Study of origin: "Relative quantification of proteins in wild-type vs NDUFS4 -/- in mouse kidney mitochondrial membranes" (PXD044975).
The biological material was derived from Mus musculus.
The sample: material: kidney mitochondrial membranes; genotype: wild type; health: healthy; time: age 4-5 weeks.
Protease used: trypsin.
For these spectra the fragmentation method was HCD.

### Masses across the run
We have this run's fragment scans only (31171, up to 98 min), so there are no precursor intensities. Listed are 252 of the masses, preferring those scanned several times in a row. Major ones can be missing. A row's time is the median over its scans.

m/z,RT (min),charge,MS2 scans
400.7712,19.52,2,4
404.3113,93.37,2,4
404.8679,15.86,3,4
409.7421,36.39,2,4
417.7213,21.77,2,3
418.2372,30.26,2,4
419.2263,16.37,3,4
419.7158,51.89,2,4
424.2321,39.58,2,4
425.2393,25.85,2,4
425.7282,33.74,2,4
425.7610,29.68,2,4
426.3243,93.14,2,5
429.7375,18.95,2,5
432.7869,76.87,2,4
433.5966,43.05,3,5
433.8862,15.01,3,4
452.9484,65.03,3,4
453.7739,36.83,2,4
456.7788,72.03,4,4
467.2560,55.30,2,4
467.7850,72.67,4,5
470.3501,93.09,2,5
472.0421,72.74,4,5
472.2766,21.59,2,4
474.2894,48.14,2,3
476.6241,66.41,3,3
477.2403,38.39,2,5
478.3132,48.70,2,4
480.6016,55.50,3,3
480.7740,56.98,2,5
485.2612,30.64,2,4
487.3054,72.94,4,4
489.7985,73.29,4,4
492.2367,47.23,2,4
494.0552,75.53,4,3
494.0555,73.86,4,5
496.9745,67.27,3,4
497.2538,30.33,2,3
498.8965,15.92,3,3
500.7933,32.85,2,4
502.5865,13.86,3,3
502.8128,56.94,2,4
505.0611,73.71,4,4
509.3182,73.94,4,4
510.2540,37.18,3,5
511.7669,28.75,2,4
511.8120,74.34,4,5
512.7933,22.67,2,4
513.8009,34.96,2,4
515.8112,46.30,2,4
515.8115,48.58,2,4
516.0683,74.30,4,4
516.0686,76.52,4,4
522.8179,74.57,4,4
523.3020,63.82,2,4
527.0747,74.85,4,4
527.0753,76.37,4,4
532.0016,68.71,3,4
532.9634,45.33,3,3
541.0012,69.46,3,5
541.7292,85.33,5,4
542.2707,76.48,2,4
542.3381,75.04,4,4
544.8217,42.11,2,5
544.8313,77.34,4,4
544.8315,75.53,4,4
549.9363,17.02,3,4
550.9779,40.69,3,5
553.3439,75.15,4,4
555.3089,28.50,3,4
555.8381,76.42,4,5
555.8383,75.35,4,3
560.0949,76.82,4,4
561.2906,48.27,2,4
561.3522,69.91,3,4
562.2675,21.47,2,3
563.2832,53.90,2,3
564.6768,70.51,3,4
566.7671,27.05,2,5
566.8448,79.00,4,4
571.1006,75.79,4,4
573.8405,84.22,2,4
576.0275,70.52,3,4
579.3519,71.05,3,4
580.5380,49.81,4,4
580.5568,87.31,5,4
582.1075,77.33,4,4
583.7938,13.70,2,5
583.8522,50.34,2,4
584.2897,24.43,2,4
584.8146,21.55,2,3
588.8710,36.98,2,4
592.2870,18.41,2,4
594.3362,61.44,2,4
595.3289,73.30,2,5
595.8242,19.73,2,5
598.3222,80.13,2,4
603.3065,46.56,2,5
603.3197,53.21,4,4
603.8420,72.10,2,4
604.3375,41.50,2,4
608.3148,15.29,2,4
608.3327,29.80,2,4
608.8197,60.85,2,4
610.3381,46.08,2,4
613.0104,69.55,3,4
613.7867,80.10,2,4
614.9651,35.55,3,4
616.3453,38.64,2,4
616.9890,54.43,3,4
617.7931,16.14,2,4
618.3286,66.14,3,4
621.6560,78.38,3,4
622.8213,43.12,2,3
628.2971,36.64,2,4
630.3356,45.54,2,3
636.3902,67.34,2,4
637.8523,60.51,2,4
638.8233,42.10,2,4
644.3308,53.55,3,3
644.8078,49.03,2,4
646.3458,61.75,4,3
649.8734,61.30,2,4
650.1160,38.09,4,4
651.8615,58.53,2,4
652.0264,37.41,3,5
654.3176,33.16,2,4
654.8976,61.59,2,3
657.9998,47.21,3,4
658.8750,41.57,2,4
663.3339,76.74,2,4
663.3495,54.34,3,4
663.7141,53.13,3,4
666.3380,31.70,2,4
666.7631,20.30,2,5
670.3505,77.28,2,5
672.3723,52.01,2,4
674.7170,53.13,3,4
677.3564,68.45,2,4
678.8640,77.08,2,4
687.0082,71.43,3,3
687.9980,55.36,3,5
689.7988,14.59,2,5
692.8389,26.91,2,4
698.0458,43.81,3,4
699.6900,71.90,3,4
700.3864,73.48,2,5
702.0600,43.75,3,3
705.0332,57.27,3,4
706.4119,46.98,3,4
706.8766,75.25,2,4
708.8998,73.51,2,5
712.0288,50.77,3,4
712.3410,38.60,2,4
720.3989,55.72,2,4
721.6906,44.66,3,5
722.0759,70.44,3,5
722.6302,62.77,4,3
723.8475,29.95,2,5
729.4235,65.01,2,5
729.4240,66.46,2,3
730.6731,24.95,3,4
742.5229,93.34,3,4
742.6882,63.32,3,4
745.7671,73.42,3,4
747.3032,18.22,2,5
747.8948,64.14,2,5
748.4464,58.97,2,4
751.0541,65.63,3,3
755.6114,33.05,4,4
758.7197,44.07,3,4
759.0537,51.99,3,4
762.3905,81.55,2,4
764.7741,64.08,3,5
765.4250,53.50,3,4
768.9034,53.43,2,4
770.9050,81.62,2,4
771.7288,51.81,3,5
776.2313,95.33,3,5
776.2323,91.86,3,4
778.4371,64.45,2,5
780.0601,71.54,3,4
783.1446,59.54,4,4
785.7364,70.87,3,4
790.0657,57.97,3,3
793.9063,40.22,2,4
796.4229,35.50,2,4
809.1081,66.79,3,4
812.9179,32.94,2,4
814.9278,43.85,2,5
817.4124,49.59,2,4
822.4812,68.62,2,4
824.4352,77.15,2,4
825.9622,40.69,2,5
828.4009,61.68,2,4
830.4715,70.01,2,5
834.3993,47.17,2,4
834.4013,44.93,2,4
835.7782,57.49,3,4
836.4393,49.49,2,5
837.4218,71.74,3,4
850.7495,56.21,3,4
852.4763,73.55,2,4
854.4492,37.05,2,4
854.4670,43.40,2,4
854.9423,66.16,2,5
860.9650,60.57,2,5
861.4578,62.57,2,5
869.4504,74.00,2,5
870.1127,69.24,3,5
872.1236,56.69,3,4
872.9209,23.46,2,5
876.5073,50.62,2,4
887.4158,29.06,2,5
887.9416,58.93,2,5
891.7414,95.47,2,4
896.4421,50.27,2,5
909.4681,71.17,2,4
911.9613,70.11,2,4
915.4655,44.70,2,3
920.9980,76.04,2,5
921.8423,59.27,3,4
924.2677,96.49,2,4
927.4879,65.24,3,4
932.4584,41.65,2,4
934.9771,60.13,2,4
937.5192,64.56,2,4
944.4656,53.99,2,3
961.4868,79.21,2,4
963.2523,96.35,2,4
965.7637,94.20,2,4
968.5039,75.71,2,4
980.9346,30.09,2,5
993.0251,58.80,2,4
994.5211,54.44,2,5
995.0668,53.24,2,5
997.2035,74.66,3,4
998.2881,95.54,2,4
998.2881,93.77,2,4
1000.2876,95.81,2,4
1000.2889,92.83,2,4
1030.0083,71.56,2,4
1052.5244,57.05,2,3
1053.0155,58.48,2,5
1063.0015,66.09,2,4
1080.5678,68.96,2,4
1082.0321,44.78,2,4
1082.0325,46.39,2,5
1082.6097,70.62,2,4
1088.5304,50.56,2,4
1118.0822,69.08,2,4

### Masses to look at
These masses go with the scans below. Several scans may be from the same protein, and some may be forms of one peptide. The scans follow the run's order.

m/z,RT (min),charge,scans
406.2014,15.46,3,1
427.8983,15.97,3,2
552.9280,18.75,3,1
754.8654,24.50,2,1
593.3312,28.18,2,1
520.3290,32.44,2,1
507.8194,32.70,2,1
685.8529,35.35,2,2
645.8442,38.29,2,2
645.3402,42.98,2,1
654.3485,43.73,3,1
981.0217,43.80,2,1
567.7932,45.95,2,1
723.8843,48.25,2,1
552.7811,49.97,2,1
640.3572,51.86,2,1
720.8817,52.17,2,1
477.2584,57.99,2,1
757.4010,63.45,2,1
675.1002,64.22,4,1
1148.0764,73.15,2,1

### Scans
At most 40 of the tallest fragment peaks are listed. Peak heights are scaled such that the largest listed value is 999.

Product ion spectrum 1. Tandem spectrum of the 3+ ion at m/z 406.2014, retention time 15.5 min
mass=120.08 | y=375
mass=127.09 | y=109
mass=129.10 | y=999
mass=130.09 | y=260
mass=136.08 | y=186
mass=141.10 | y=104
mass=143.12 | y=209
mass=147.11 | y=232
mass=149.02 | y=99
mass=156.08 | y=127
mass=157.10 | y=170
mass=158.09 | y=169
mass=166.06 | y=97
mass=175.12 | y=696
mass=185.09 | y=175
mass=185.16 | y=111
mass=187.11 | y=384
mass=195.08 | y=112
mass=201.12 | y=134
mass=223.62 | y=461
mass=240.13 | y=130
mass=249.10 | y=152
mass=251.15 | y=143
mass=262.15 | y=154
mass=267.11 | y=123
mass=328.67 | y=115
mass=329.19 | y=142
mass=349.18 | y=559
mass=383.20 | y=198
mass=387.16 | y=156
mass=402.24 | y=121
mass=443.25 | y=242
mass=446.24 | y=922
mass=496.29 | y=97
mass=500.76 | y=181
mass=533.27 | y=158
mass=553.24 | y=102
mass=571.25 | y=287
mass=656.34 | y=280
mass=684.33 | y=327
What it could be: {"DDRPSLSPSSR": "99%"}
Fragment annotation: 175.12 is y1, 262.15 is y2, 349.18 is y3, 446.24 is y4, 223.62 is y4²⁺, 533.27 is y5, 571.25 is b5, 684.33 is b6, 158.09 is y1-NH3, 553.24 is b5-H2O, 656.34 is a6, 157.10 is int(PS-CO), 185.09 is int(PS), 201.12 is int(SL)

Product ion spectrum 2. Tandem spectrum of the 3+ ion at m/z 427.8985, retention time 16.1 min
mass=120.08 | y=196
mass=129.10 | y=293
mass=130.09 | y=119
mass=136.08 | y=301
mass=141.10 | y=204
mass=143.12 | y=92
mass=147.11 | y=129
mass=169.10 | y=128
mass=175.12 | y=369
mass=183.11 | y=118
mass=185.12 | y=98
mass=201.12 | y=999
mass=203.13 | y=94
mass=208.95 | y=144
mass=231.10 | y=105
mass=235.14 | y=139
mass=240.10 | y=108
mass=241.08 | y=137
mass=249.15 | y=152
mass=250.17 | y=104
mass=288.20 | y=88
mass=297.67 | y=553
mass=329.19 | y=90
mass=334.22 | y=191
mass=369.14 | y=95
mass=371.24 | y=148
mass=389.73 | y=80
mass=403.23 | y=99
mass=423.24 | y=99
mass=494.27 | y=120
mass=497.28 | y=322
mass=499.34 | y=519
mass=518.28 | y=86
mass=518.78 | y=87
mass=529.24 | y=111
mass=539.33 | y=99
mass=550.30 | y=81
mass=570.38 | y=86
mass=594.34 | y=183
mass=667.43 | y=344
What it could be: {"DLQEEPAPVRK": "90%"}
Fragment annotation: 147.11 is y1, 499.34 is y4, 250.17 is y4²⁺, 570.38 is y5, 667.43 is y6, 334.22 is y6²⁺, 129.10 is y1-H2O, 130.09 is y1-NH3, 389.73 is y7-H2O²⁺, 518.28 is y9-H2O²⁺, 518.78 is y9-NH3²⁺, 201.12 is a2

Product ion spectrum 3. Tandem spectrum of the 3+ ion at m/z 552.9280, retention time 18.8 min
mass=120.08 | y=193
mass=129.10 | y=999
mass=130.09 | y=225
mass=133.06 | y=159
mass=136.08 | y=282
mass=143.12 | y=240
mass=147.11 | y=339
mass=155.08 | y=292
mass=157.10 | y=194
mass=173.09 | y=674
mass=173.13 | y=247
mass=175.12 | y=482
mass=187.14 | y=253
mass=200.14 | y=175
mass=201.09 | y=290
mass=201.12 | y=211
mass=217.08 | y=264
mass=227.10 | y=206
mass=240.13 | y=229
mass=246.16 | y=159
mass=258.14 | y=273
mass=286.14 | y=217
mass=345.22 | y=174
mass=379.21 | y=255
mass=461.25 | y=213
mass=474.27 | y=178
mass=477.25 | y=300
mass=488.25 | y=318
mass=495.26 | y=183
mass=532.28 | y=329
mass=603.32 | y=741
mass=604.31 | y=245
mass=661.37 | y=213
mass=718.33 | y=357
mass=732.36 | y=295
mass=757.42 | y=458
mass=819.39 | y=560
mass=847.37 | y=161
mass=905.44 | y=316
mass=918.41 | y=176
What it could be: {"EKAPSPEAEDEEVAR": "99%"}
Fragment annotation: 175.12 is y1, 246.16 is y2, 345.22 is y3, 474.27 is y4, 603.32 is y5, 718.33 is y6, 847.37 is y7, 918.41 is y8, 258.14 is b2, 240.13 is b2-H2O, 495.26 is b5-H2O
Likely co-fragmented peptide: DGLSEAAAQSR [z=2] - 286.14 is b3, 461.25 is y4, 532.28 is y5, 732.36 is y7, 819.39 is y8

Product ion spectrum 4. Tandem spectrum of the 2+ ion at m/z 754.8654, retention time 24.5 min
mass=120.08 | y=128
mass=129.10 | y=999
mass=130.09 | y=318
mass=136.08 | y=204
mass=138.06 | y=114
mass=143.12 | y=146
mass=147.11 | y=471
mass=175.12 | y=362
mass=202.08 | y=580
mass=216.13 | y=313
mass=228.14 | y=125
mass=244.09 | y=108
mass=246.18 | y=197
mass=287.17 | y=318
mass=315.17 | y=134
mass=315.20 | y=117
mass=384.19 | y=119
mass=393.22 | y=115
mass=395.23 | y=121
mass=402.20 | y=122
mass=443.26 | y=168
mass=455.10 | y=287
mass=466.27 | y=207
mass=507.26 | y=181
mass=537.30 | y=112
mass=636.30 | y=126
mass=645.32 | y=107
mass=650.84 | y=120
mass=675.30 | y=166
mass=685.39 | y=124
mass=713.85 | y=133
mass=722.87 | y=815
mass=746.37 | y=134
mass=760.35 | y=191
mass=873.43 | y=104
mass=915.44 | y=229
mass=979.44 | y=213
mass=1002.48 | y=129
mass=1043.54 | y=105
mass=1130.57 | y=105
What it could be: {"SGGLSKDDIENM[+15.9949]VK": "99%"}
Fragment annotation: 147.11 is y1, 246.18 is y2, 393.22 is y3, 507.26 is y4, 636.30 is y5, 979.44 is y8, 202.08 is b3, 315.17 is b4, 402.20 is b5, 645.32 is b7, 760.35 is b8, 873.43 is b9, 1002.48 is b10, 129.10 is y1-H2O, 130.09 is y1-NH3, 443.26 is y4-CH4SO, 685.39 is y6-CH4SO, 915.44 is y8-CH4SO, 1043.54 is y9-CH4SO, 1130.57 is y10-CH4SO, 384.19 is b5-H2O, 287.17 is a4, 722.87 is p-CH4SO²⁺, 228.14 is int(GGL)

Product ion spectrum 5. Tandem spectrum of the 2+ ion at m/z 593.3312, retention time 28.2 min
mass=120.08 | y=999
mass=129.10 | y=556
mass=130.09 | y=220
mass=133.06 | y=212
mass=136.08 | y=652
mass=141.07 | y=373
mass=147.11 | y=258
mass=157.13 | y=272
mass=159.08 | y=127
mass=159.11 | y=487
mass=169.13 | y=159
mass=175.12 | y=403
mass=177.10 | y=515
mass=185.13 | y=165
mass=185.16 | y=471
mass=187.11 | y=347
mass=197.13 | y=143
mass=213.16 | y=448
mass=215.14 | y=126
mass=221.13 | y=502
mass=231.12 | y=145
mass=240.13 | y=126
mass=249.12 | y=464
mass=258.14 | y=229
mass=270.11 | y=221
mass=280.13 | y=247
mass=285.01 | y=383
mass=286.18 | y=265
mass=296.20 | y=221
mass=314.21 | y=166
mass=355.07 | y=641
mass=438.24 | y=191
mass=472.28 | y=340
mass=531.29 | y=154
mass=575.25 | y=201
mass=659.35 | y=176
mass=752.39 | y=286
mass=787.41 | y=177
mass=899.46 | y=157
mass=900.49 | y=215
What it could be: {"SVVLQQGLADR": "99%"}
Fragment annotation: 175.12 is y1, 531.29 is y5, 659.35 is y6, 787.41 is y7, 900.49 is y8, 187.11 is b2, 286.18 is b3, 159.11 is a2

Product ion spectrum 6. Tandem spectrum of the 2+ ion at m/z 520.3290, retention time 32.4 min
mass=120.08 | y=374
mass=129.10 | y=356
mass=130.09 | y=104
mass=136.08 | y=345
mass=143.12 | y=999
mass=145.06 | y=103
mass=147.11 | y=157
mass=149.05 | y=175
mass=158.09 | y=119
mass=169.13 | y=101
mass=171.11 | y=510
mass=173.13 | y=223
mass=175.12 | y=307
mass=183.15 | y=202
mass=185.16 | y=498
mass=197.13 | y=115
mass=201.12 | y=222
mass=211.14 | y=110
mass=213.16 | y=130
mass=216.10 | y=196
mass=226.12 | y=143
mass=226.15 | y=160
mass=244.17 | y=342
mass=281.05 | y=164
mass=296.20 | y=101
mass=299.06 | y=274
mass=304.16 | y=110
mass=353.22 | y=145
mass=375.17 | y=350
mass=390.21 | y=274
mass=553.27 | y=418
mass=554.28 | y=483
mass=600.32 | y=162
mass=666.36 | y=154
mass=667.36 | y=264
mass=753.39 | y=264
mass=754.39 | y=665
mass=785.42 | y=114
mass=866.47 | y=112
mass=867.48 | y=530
What it could be: {"LVQGVISVPK": "55%", "something unlisted": "45%"}
Fragment annotation: 147.11 is y1, 244.17 is y2, 213.16 is b2, 129.10 is y1-H2O, 130.09 is y1-NH3, 226.15 is y2-H2O, 185.16 is a2

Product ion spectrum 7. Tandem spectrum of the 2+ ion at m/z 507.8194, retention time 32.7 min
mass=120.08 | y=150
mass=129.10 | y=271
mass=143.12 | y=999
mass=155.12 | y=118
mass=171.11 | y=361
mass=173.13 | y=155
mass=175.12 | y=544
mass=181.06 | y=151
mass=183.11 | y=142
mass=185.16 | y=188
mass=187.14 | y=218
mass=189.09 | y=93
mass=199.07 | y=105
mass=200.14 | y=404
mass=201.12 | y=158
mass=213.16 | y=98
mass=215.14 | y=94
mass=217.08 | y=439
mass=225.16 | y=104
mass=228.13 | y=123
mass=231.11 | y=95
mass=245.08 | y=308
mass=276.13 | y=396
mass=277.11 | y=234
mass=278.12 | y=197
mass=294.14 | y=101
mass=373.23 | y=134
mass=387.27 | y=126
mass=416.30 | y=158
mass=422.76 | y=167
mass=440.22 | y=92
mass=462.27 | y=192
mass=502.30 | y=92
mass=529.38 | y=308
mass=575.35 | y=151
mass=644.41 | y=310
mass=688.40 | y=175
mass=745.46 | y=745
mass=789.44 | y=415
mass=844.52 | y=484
What it could be: {"GIVTDLIKR": "99%"}
Fragment annotation: 175.12 is y1, 416.30 is y3, 529.38 is y4, 644.41 is y5, 745.46 is y6, 373.23 is y6²⁺, 844.52 is y7, 422.76 is y7²⁺, 171.11 is b2, 143.12 is a2, 173.13 is int(VT-CO), 183.11 is int(VT-H2O), 185.16 is int(IV-CO), 189.09 is int(TD-CO), 199.07 is int(TD-H2O), 201.12 is int(VT), 213.16 is int(IV), 217.08 is int(TD)

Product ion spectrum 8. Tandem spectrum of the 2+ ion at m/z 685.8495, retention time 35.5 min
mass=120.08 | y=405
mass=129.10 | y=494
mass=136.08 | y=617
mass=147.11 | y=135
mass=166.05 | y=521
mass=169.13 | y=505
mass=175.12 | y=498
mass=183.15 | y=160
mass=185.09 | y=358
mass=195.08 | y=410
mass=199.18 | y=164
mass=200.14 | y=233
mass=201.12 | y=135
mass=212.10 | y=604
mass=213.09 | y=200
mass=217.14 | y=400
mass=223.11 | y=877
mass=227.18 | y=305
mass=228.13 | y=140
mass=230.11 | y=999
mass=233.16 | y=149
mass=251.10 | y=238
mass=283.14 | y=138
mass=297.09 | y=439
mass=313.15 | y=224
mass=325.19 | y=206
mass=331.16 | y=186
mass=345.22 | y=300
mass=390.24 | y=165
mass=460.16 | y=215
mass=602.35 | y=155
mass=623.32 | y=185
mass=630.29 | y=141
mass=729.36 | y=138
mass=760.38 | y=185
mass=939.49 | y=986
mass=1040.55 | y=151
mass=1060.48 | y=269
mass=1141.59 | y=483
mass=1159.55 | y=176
What it could be: {"TQTTPLVEYYR": "99%"}
Fragment annotation: 175.12 is y1, 630.29 is y4, 729.36 is y5, 939.49 is y7, 1040.55 is y8, 1141.59 is y9, 230.11 is b2, 331.16 is b3, 212.10 is b2-H2O, 213.09 is b2-NH3, 313.15 is b3-H2O, 136.08 is immonium Y

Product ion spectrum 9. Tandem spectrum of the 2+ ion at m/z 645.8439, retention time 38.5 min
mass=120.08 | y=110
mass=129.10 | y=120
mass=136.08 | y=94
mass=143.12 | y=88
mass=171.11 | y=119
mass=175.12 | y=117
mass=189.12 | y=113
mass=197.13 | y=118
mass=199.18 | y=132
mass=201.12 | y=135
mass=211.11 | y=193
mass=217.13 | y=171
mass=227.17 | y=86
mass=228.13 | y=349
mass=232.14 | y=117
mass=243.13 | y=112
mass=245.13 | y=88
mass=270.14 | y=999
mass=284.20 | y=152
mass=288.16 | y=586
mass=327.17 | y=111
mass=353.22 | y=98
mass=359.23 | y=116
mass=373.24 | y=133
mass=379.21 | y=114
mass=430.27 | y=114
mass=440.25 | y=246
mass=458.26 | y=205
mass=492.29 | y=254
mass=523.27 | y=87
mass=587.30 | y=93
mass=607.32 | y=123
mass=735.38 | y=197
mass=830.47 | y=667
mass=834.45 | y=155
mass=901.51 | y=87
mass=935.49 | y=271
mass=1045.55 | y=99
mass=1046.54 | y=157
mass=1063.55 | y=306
What it could be: {"VQQTVQDLFGR": "99%"}
Fragment annotation: 175.12 is y1, 232.14 is y2, 379.21 is y3, 492.29 is y4, 607.32 is y5, 735.38 is y6, 834.45 is y7, 935.49 is y8, 1063.55 is y9, 228.13 is b2, 1045.55 is y9-H2O, 523.27 is y9-H2O²⁺, 587.30 is y10-H2O²⁺, 211.11 is b2-NH3, 120.08 is immonium F

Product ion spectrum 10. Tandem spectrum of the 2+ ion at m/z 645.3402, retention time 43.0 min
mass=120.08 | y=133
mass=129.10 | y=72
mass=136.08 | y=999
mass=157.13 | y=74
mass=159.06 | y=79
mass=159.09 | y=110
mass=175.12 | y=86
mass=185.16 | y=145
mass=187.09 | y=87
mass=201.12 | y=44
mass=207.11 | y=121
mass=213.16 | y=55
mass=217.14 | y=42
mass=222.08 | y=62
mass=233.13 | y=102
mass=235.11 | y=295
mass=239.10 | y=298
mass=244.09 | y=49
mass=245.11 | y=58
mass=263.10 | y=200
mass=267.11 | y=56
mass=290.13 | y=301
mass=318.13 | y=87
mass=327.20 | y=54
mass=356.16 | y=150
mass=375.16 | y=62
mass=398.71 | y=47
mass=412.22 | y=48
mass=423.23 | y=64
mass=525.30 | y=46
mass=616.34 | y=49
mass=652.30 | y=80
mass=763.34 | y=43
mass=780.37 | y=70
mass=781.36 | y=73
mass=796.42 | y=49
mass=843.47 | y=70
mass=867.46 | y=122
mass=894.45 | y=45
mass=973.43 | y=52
What it could be: {"VINEPTAAALAYG": "85%", "something unlisted": "15%"}
Fragment annotation: 239.10 is y2, 213.16 is b2, 327.20 is b3, 796.42 is b8, 867.46 is b9, 185.16 is a2, 412.22 is int(PTAAA), 525.30 is int(PTAAAL), 136.08 is immonium Y

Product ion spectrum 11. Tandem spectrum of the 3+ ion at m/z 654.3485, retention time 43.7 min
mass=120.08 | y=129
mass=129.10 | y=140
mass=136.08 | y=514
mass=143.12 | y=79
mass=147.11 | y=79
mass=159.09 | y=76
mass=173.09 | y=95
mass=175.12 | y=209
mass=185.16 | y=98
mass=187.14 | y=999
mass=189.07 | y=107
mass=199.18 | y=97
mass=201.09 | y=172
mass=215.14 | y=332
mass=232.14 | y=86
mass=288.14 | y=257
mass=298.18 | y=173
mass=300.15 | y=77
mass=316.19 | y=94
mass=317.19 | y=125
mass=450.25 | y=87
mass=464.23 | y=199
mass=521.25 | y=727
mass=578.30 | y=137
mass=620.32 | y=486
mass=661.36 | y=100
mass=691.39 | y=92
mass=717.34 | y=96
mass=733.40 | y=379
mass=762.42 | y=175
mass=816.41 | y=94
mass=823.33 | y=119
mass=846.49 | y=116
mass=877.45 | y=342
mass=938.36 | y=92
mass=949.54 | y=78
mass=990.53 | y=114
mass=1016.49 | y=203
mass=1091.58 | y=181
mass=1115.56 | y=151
What it could be: {"AEVSKSDIGEVILVGGMTR": "99%"}
Fragment annotation: 175.12 is y1, 464.23 is y4, 521.25 is y5, 620.32 is y6, 733.40 is y7, 846.49 is y8, 201.09 is b2, 300.15 is b3, 717.34 is b7, 1016.49 is b10, 1115.56 is b11, 173.09 is a2

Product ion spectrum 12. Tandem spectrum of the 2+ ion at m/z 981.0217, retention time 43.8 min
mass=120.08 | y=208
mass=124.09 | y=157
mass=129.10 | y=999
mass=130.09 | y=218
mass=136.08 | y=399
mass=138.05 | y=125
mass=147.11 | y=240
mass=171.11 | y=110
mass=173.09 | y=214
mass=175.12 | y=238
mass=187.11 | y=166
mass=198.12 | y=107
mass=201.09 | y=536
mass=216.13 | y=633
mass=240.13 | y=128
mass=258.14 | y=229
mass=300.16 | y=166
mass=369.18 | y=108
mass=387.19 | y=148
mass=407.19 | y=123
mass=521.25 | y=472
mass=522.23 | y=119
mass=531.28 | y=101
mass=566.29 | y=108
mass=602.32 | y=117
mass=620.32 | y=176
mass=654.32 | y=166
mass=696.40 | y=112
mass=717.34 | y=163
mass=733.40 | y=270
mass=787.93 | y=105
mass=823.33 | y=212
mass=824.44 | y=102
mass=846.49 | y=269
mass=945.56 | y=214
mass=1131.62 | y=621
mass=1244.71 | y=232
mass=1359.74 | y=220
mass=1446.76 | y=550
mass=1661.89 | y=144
Same neutral mass as scan 11, at another charge and at about the same time. The peaks in common include that scan's b2, b3, b7, y1, y5, y6, y7 and y8.
What it could be: {"AEVSKSDIGEVILVGGMTR": "99%"}
Fragment annotation: 175.12 is y1, 521.25 is y5, 620.32 is y6, 733.40 is y7, 846.49 is y8, 945.56 is y9, 1131.62 is y11, 1244.71 is y12, 1359.74 is y13, 1446.76 is y14, 787.93 is y15²⁺, 1661.89 is y16, 201.09 is b2, 300.16 is b3, 387.19 is b4, 602.32 is b6, 717.34 is b7, 369.18 is b4-H2O, 173.09 is a2, 171.11 is int(IG), 187.11 is int(VS), 198.12 is int(SK-H2O), 216.13 is int(SK)

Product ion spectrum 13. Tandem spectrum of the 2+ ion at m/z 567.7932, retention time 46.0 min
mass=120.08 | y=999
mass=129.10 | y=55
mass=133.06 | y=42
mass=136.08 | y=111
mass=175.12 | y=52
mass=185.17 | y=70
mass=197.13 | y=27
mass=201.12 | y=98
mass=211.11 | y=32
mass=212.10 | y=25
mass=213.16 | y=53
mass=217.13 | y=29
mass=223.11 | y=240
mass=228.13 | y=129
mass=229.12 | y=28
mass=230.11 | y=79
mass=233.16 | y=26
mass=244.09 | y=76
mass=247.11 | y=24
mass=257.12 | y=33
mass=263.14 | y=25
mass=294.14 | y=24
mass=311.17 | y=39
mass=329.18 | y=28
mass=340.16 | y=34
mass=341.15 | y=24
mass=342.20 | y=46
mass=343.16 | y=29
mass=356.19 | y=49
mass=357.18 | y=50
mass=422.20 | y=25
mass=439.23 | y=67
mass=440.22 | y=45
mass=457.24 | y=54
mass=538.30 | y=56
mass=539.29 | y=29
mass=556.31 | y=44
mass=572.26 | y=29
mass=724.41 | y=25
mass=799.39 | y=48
What it could be: {"VQQTVQDLFG": "99%"}
Fragment annotation: 223.11 is y2, 228.13 is b2, 356.19 is b3, 457.24 is b4, 556.31 is b5, 799.39 is b7, 211.11 is b2-NH3, 439.23 is b4-H2O, 440.22 is b4-NH3, 538.30 is b5-H2O, 539.29 is b5-NH3, 201.12 is int(TV), 212.10 is int(QT-H2O), 229.12 is int(DL), 230.11 is int(QT), 244.09 is int(QD), 257.12 is int(QQ), 311.17 is int(QTV-H2O), 329.18 is int(QTV), 343.16 is int(VQD), 357.18 is int(QDL), 120.08 is immonium F

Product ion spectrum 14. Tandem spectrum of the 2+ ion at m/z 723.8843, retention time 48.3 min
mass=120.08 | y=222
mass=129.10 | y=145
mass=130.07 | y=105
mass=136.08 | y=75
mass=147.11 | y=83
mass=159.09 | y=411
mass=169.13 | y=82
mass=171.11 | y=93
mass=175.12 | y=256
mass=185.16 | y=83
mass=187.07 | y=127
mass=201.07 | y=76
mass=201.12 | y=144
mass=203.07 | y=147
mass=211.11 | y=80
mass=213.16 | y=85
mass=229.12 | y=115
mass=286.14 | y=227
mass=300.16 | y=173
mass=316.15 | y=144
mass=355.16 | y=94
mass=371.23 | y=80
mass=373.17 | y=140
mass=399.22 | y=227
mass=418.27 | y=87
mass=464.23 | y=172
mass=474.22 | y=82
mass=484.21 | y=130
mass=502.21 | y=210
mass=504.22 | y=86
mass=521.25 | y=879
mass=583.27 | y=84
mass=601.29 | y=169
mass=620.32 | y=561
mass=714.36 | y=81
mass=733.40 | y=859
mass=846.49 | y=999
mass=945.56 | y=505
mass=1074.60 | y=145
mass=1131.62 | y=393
Against scan 11, this peptide measures about 514.27 Da lighter. The peaks in common include that scan's y1, y4, y5, y6, y7 and y8. Moved by the same mass: scan 11's b7 to 203.07 (b2 here), b10 to 502.21 (b5 here), b11 to 601.29 (b6 here).
What it could be: {"SDIGEVILVGGMTR": "99%"}
Fragment annotation: 175.12 is y1, 464.23 is y4, 521.25 is y5, 620.32 is y6, 733.40 is y7, 846.49 is y8, 945.56 is y9, 1074.60 is y10, 1131.62 is y11, 203.07 is b2, 316.15 is b3, 373.17 is b4, 502.21 is b5, 601.29 is b6, 714.36 is b7, 504.22 is y5-NH3, 355.16 is b4-H2O, 484.21 is b5-H2O, 583.27 is b6-H2O, 474.22 is a5, 171.11 is int(IG), 185.16 is int(VI-CO), 187.07 is int(GE), 201.12 is int(DI-CO), 213.16 is int(VI), 229.12 is int(DI), 286.14 is int(DIG), 399.22 is int(IGEV)

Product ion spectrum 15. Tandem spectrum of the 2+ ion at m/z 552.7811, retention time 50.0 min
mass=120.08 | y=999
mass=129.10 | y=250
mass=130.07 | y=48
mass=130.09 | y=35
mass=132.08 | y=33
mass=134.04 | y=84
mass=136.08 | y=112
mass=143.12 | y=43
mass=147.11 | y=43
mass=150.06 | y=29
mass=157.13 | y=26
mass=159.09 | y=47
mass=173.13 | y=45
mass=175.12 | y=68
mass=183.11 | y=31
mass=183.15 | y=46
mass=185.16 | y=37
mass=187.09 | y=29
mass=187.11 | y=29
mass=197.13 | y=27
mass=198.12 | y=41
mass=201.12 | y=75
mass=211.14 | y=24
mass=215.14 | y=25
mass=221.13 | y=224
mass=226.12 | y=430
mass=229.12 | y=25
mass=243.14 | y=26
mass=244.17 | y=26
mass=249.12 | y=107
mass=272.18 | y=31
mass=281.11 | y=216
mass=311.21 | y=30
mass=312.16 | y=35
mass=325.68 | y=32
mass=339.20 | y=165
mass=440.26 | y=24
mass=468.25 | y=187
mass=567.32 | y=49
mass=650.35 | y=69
What it could be: no peptide assigned

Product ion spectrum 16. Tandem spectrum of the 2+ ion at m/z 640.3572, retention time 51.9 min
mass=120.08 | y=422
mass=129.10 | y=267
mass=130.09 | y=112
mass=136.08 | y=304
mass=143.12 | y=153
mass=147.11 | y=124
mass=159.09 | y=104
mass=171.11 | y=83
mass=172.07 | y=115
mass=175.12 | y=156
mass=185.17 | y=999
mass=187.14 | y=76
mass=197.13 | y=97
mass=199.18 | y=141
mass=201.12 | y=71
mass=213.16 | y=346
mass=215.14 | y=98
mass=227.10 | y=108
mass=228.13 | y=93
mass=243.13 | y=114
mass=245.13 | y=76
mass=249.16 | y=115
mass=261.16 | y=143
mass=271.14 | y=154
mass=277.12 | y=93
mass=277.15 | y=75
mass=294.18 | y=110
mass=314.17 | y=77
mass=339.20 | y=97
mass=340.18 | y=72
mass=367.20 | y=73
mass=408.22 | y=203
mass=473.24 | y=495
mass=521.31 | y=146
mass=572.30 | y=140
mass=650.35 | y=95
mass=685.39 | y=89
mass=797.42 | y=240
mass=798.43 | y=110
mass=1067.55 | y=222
What it could be: {"LVGNVFELNFK": "99%"}
Fragment annotation: 147.11 is y1, 294.18 is y2, 408.22 is y3, 521.31 is y4, 650.35 is y5, 797.42 is y6, 1067.55 is y9, 213.16 is b2, 129.10 is y1-H2O, 130.09 is y1-NH3, 277.15 is y2-NH3, 367.20 is b4-NH3, 185.17 is a2, 172.07 is int(GN), 215.14 is int(EL-CO), 228.13 is int(LN), 243.13 is int(EL), 271.14 is int(VGN), 277.12 is int(FE), 120.08 is immonium F

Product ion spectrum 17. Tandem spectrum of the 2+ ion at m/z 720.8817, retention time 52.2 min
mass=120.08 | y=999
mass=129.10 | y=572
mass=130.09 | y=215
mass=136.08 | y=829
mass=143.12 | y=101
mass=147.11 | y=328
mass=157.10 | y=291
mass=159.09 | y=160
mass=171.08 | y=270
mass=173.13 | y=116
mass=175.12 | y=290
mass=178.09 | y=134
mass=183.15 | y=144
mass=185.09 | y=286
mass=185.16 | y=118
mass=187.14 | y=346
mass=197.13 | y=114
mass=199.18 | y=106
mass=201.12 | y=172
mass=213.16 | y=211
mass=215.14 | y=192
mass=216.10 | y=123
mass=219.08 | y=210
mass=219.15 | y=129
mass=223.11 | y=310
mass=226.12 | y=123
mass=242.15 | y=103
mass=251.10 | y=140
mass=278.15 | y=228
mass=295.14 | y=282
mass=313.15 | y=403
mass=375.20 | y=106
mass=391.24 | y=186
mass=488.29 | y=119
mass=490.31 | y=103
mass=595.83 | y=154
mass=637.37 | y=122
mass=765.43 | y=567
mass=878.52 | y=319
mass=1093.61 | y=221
What it could be: {"YSPSQIGAFVLMK": "99%"}
Fragment annotation: 147.11 is y1, 278.15 is y2, 391.24 is y3, 490.31 is y4, 637.37 is y5, 765.43 is y7, 878.52 is y8, 1093.61 is y10, 595.83 is y11²⁺, 251.10 is b2, 129.10 is y1-H2O, 130.09 is y1-NH3, 223.11 is a2, 157.10 is int(SP-CO), 185.09 is int(SP), 185.16 is int(VL-CO), 213.16 is int(VL), 216.10 is int(SQ), 242.15 is int(QI), 295.14 is int(PSQ-H2O), 313.15 is int(PSQ), 375.20 is int(GAFV), 120.08 is immonium F, 136.08 is immonium Y

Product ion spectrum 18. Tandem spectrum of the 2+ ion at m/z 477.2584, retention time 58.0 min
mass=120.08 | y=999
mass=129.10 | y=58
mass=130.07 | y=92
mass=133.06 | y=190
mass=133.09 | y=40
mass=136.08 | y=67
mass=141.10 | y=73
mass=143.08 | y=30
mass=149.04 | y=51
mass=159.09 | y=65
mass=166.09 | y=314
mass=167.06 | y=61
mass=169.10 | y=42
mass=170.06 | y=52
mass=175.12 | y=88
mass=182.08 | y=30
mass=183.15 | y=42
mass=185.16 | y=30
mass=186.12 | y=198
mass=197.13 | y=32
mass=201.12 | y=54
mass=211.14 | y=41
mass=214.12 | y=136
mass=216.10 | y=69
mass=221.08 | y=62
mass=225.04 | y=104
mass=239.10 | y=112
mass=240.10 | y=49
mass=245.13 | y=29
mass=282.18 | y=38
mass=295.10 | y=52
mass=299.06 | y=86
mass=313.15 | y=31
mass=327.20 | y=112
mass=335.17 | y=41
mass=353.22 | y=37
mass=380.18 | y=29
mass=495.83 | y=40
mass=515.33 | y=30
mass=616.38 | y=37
What it could be: {"NVLVTGGFF": "95%"}
Fragment annotation: 166.09 is y1, 313.15 is y2, 214.12 is b2, 327.20 is b3, 186.12 is a2, 201.12 is int(VT), 216.10 is int(TGG), 120.08 is immonium F

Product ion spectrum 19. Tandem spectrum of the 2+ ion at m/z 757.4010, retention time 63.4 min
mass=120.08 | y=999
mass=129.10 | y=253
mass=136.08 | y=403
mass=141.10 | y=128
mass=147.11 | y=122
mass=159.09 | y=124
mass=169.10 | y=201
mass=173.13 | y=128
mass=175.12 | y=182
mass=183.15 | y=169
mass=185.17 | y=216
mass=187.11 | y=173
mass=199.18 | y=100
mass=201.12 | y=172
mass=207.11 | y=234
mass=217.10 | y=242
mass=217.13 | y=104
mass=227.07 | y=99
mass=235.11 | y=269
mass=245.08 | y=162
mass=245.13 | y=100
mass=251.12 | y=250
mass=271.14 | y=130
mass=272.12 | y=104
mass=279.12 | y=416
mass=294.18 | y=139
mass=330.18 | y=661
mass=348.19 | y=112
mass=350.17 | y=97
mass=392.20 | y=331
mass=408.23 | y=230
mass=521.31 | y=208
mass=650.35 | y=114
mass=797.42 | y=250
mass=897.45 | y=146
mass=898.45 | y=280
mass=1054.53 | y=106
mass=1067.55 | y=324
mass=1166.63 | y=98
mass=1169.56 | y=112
Relative to scan 16, the neutral mass is about 234.09 Da heavier. Shared peaks include that scan's y1, y2, y3, y4, y5, y6 and y9.
What it could be: {"FSLVGNVFELNFK": "90%"}
Fragment annotation: 147.11 is y1, 294.18 is y2, 408.23 is y3, 521.31 is y4, 650.35 is y5, 797.42 is y6, 1067.55 is y9, 1166.63 is y10, 235.11 is b2, 348.19 is b3, 129.10 is y1-H2O, 217.10 is b2-H2O, 330.18 is b3-H2O, 207.11 is a2, 173.13 is int(SL-CO), 201.12 is int(SL), 271.14 is int(VGN), 120.08 is immonium F

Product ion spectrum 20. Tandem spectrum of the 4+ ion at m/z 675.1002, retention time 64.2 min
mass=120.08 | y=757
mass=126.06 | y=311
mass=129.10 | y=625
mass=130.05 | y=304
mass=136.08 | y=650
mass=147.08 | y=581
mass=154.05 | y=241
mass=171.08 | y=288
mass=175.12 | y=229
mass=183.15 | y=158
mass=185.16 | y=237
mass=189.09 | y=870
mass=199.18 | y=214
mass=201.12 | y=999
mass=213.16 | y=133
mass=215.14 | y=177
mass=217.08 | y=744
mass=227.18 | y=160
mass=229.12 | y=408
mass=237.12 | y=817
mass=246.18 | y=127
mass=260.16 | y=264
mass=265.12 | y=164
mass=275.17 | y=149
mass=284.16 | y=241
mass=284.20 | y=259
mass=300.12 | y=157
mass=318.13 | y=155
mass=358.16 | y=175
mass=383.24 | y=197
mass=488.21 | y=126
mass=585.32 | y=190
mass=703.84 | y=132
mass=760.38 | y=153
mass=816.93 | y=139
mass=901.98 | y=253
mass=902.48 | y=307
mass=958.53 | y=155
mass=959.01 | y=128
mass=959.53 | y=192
What it could be: {"SETYSTLIGLLLSKDDFTQAMHVK": "90%"}
Fragment annotation: 246.18 is y2, 383.24 is y3, 585.32 is y5, 703.84 is y12²⁺, 760.38 is y13²⁺, 816.93 is y14²⁺, 901.98 is y16²⁺, 217.08 is b2, 318.13 is b3, 129.10 is y1-H2O, 300.12 is b3-H2O, 189.09 is a2, 284.20 is int(LIG), 120.08 is immonium F, 136.08 is immonium Y, 902.48 is y16²⁺ isotope

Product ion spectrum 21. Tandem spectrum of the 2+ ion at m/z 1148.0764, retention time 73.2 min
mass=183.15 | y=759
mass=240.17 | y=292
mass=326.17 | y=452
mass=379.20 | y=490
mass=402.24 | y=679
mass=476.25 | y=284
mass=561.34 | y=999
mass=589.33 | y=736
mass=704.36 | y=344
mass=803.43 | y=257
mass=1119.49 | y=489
What it could be: {"[-17.0265]-QPLGPIDVLFLSGGTDGQDGPTK": "90%"}
Fragment annotation: 402.24 is y4, 1119.49 is y12, 379.20 is b4, 476.25 is b5, 589.33 is b6, 704.36 is b7, 803.43 is b8, 561.34 is a6, 326.17 is int(PID)

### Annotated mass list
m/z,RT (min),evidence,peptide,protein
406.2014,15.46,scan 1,DDRPSLSPSSR,Lrpprc
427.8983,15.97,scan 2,DLQEEPAPVRK,Lrpprc
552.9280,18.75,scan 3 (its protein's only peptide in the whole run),EKAPSPEAEDEEVAR,Rdh13 (rests on one peptide)
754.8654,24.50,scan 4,SGGLSKDDIENM[+15.9949]VK,Hspa9
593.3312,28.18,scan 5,SVVLQQGLADR,Bcs1l
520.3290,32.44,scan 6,LVQGVISVPK (uncertain),"Glyctk, if the peptide is right"
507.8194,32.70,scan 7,GIVTDLIKR,Hspa9
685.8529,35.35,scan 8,TQTTPLVEYYR,Ak2
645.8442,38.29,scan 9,VQQTVQDLFGR,Hspa9
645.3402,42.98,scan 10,VINEPTAAALAYG,Hspa9
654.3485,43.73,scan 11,AEVSKSDIGEVILVGGMTR,Hspa9
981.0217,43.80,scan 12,AEVSKSDIGEVILVGGMTR,Hspa9
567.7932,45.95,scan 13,VQQTVQDLFG,Hspa9
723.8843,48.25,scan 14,SDIGEVILVGGMTR,Hspa9
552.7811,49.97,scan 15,no label,-
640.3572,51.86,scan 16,LVGNVFELNFK,Rpn2
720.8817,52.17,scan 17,YSPSQIGAFVLMK,Hspa9
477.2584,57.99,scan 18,NVLVTGGFF,Fundc2
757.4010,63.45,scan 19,FSLVGNVFELNFK,Rpn2
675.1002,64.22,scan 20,SETYSTLIGLLLSKDDFTQAMHVK,Lrpprc
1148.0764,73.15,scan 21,[-17.0265]-QPLGPIDVLFLSGGTDGQDGPTK,Glyctk

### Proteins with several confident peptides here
- Scans 1, 2 and 20: 3 peptides of Leucine-rich PPR motif-containing protein, mitochondrial (Lrpprc, Q6PB66). These scans cover residues 67-77, 1017-1027 and 1066-1089 of its 1392 residues.
- Scans 4, 7, 9, 10, 11, 12, 13, 14 and 17: 8 peptides of Stress-70 protein, mitochondrial (Hspa9, P38647). These scans cover residues 161-173, 219-231, 353-361, 373-391, 395-405 and 550-563 of its 679 residues.
- Scans 16 and 19: 2 peptides of Dolichyl-diphosphooligosaccharide--protein glycosyltransferase subunit 2 (Rpn2, Q9DBG6). These scans cover residues 325-337 of its 631 residues.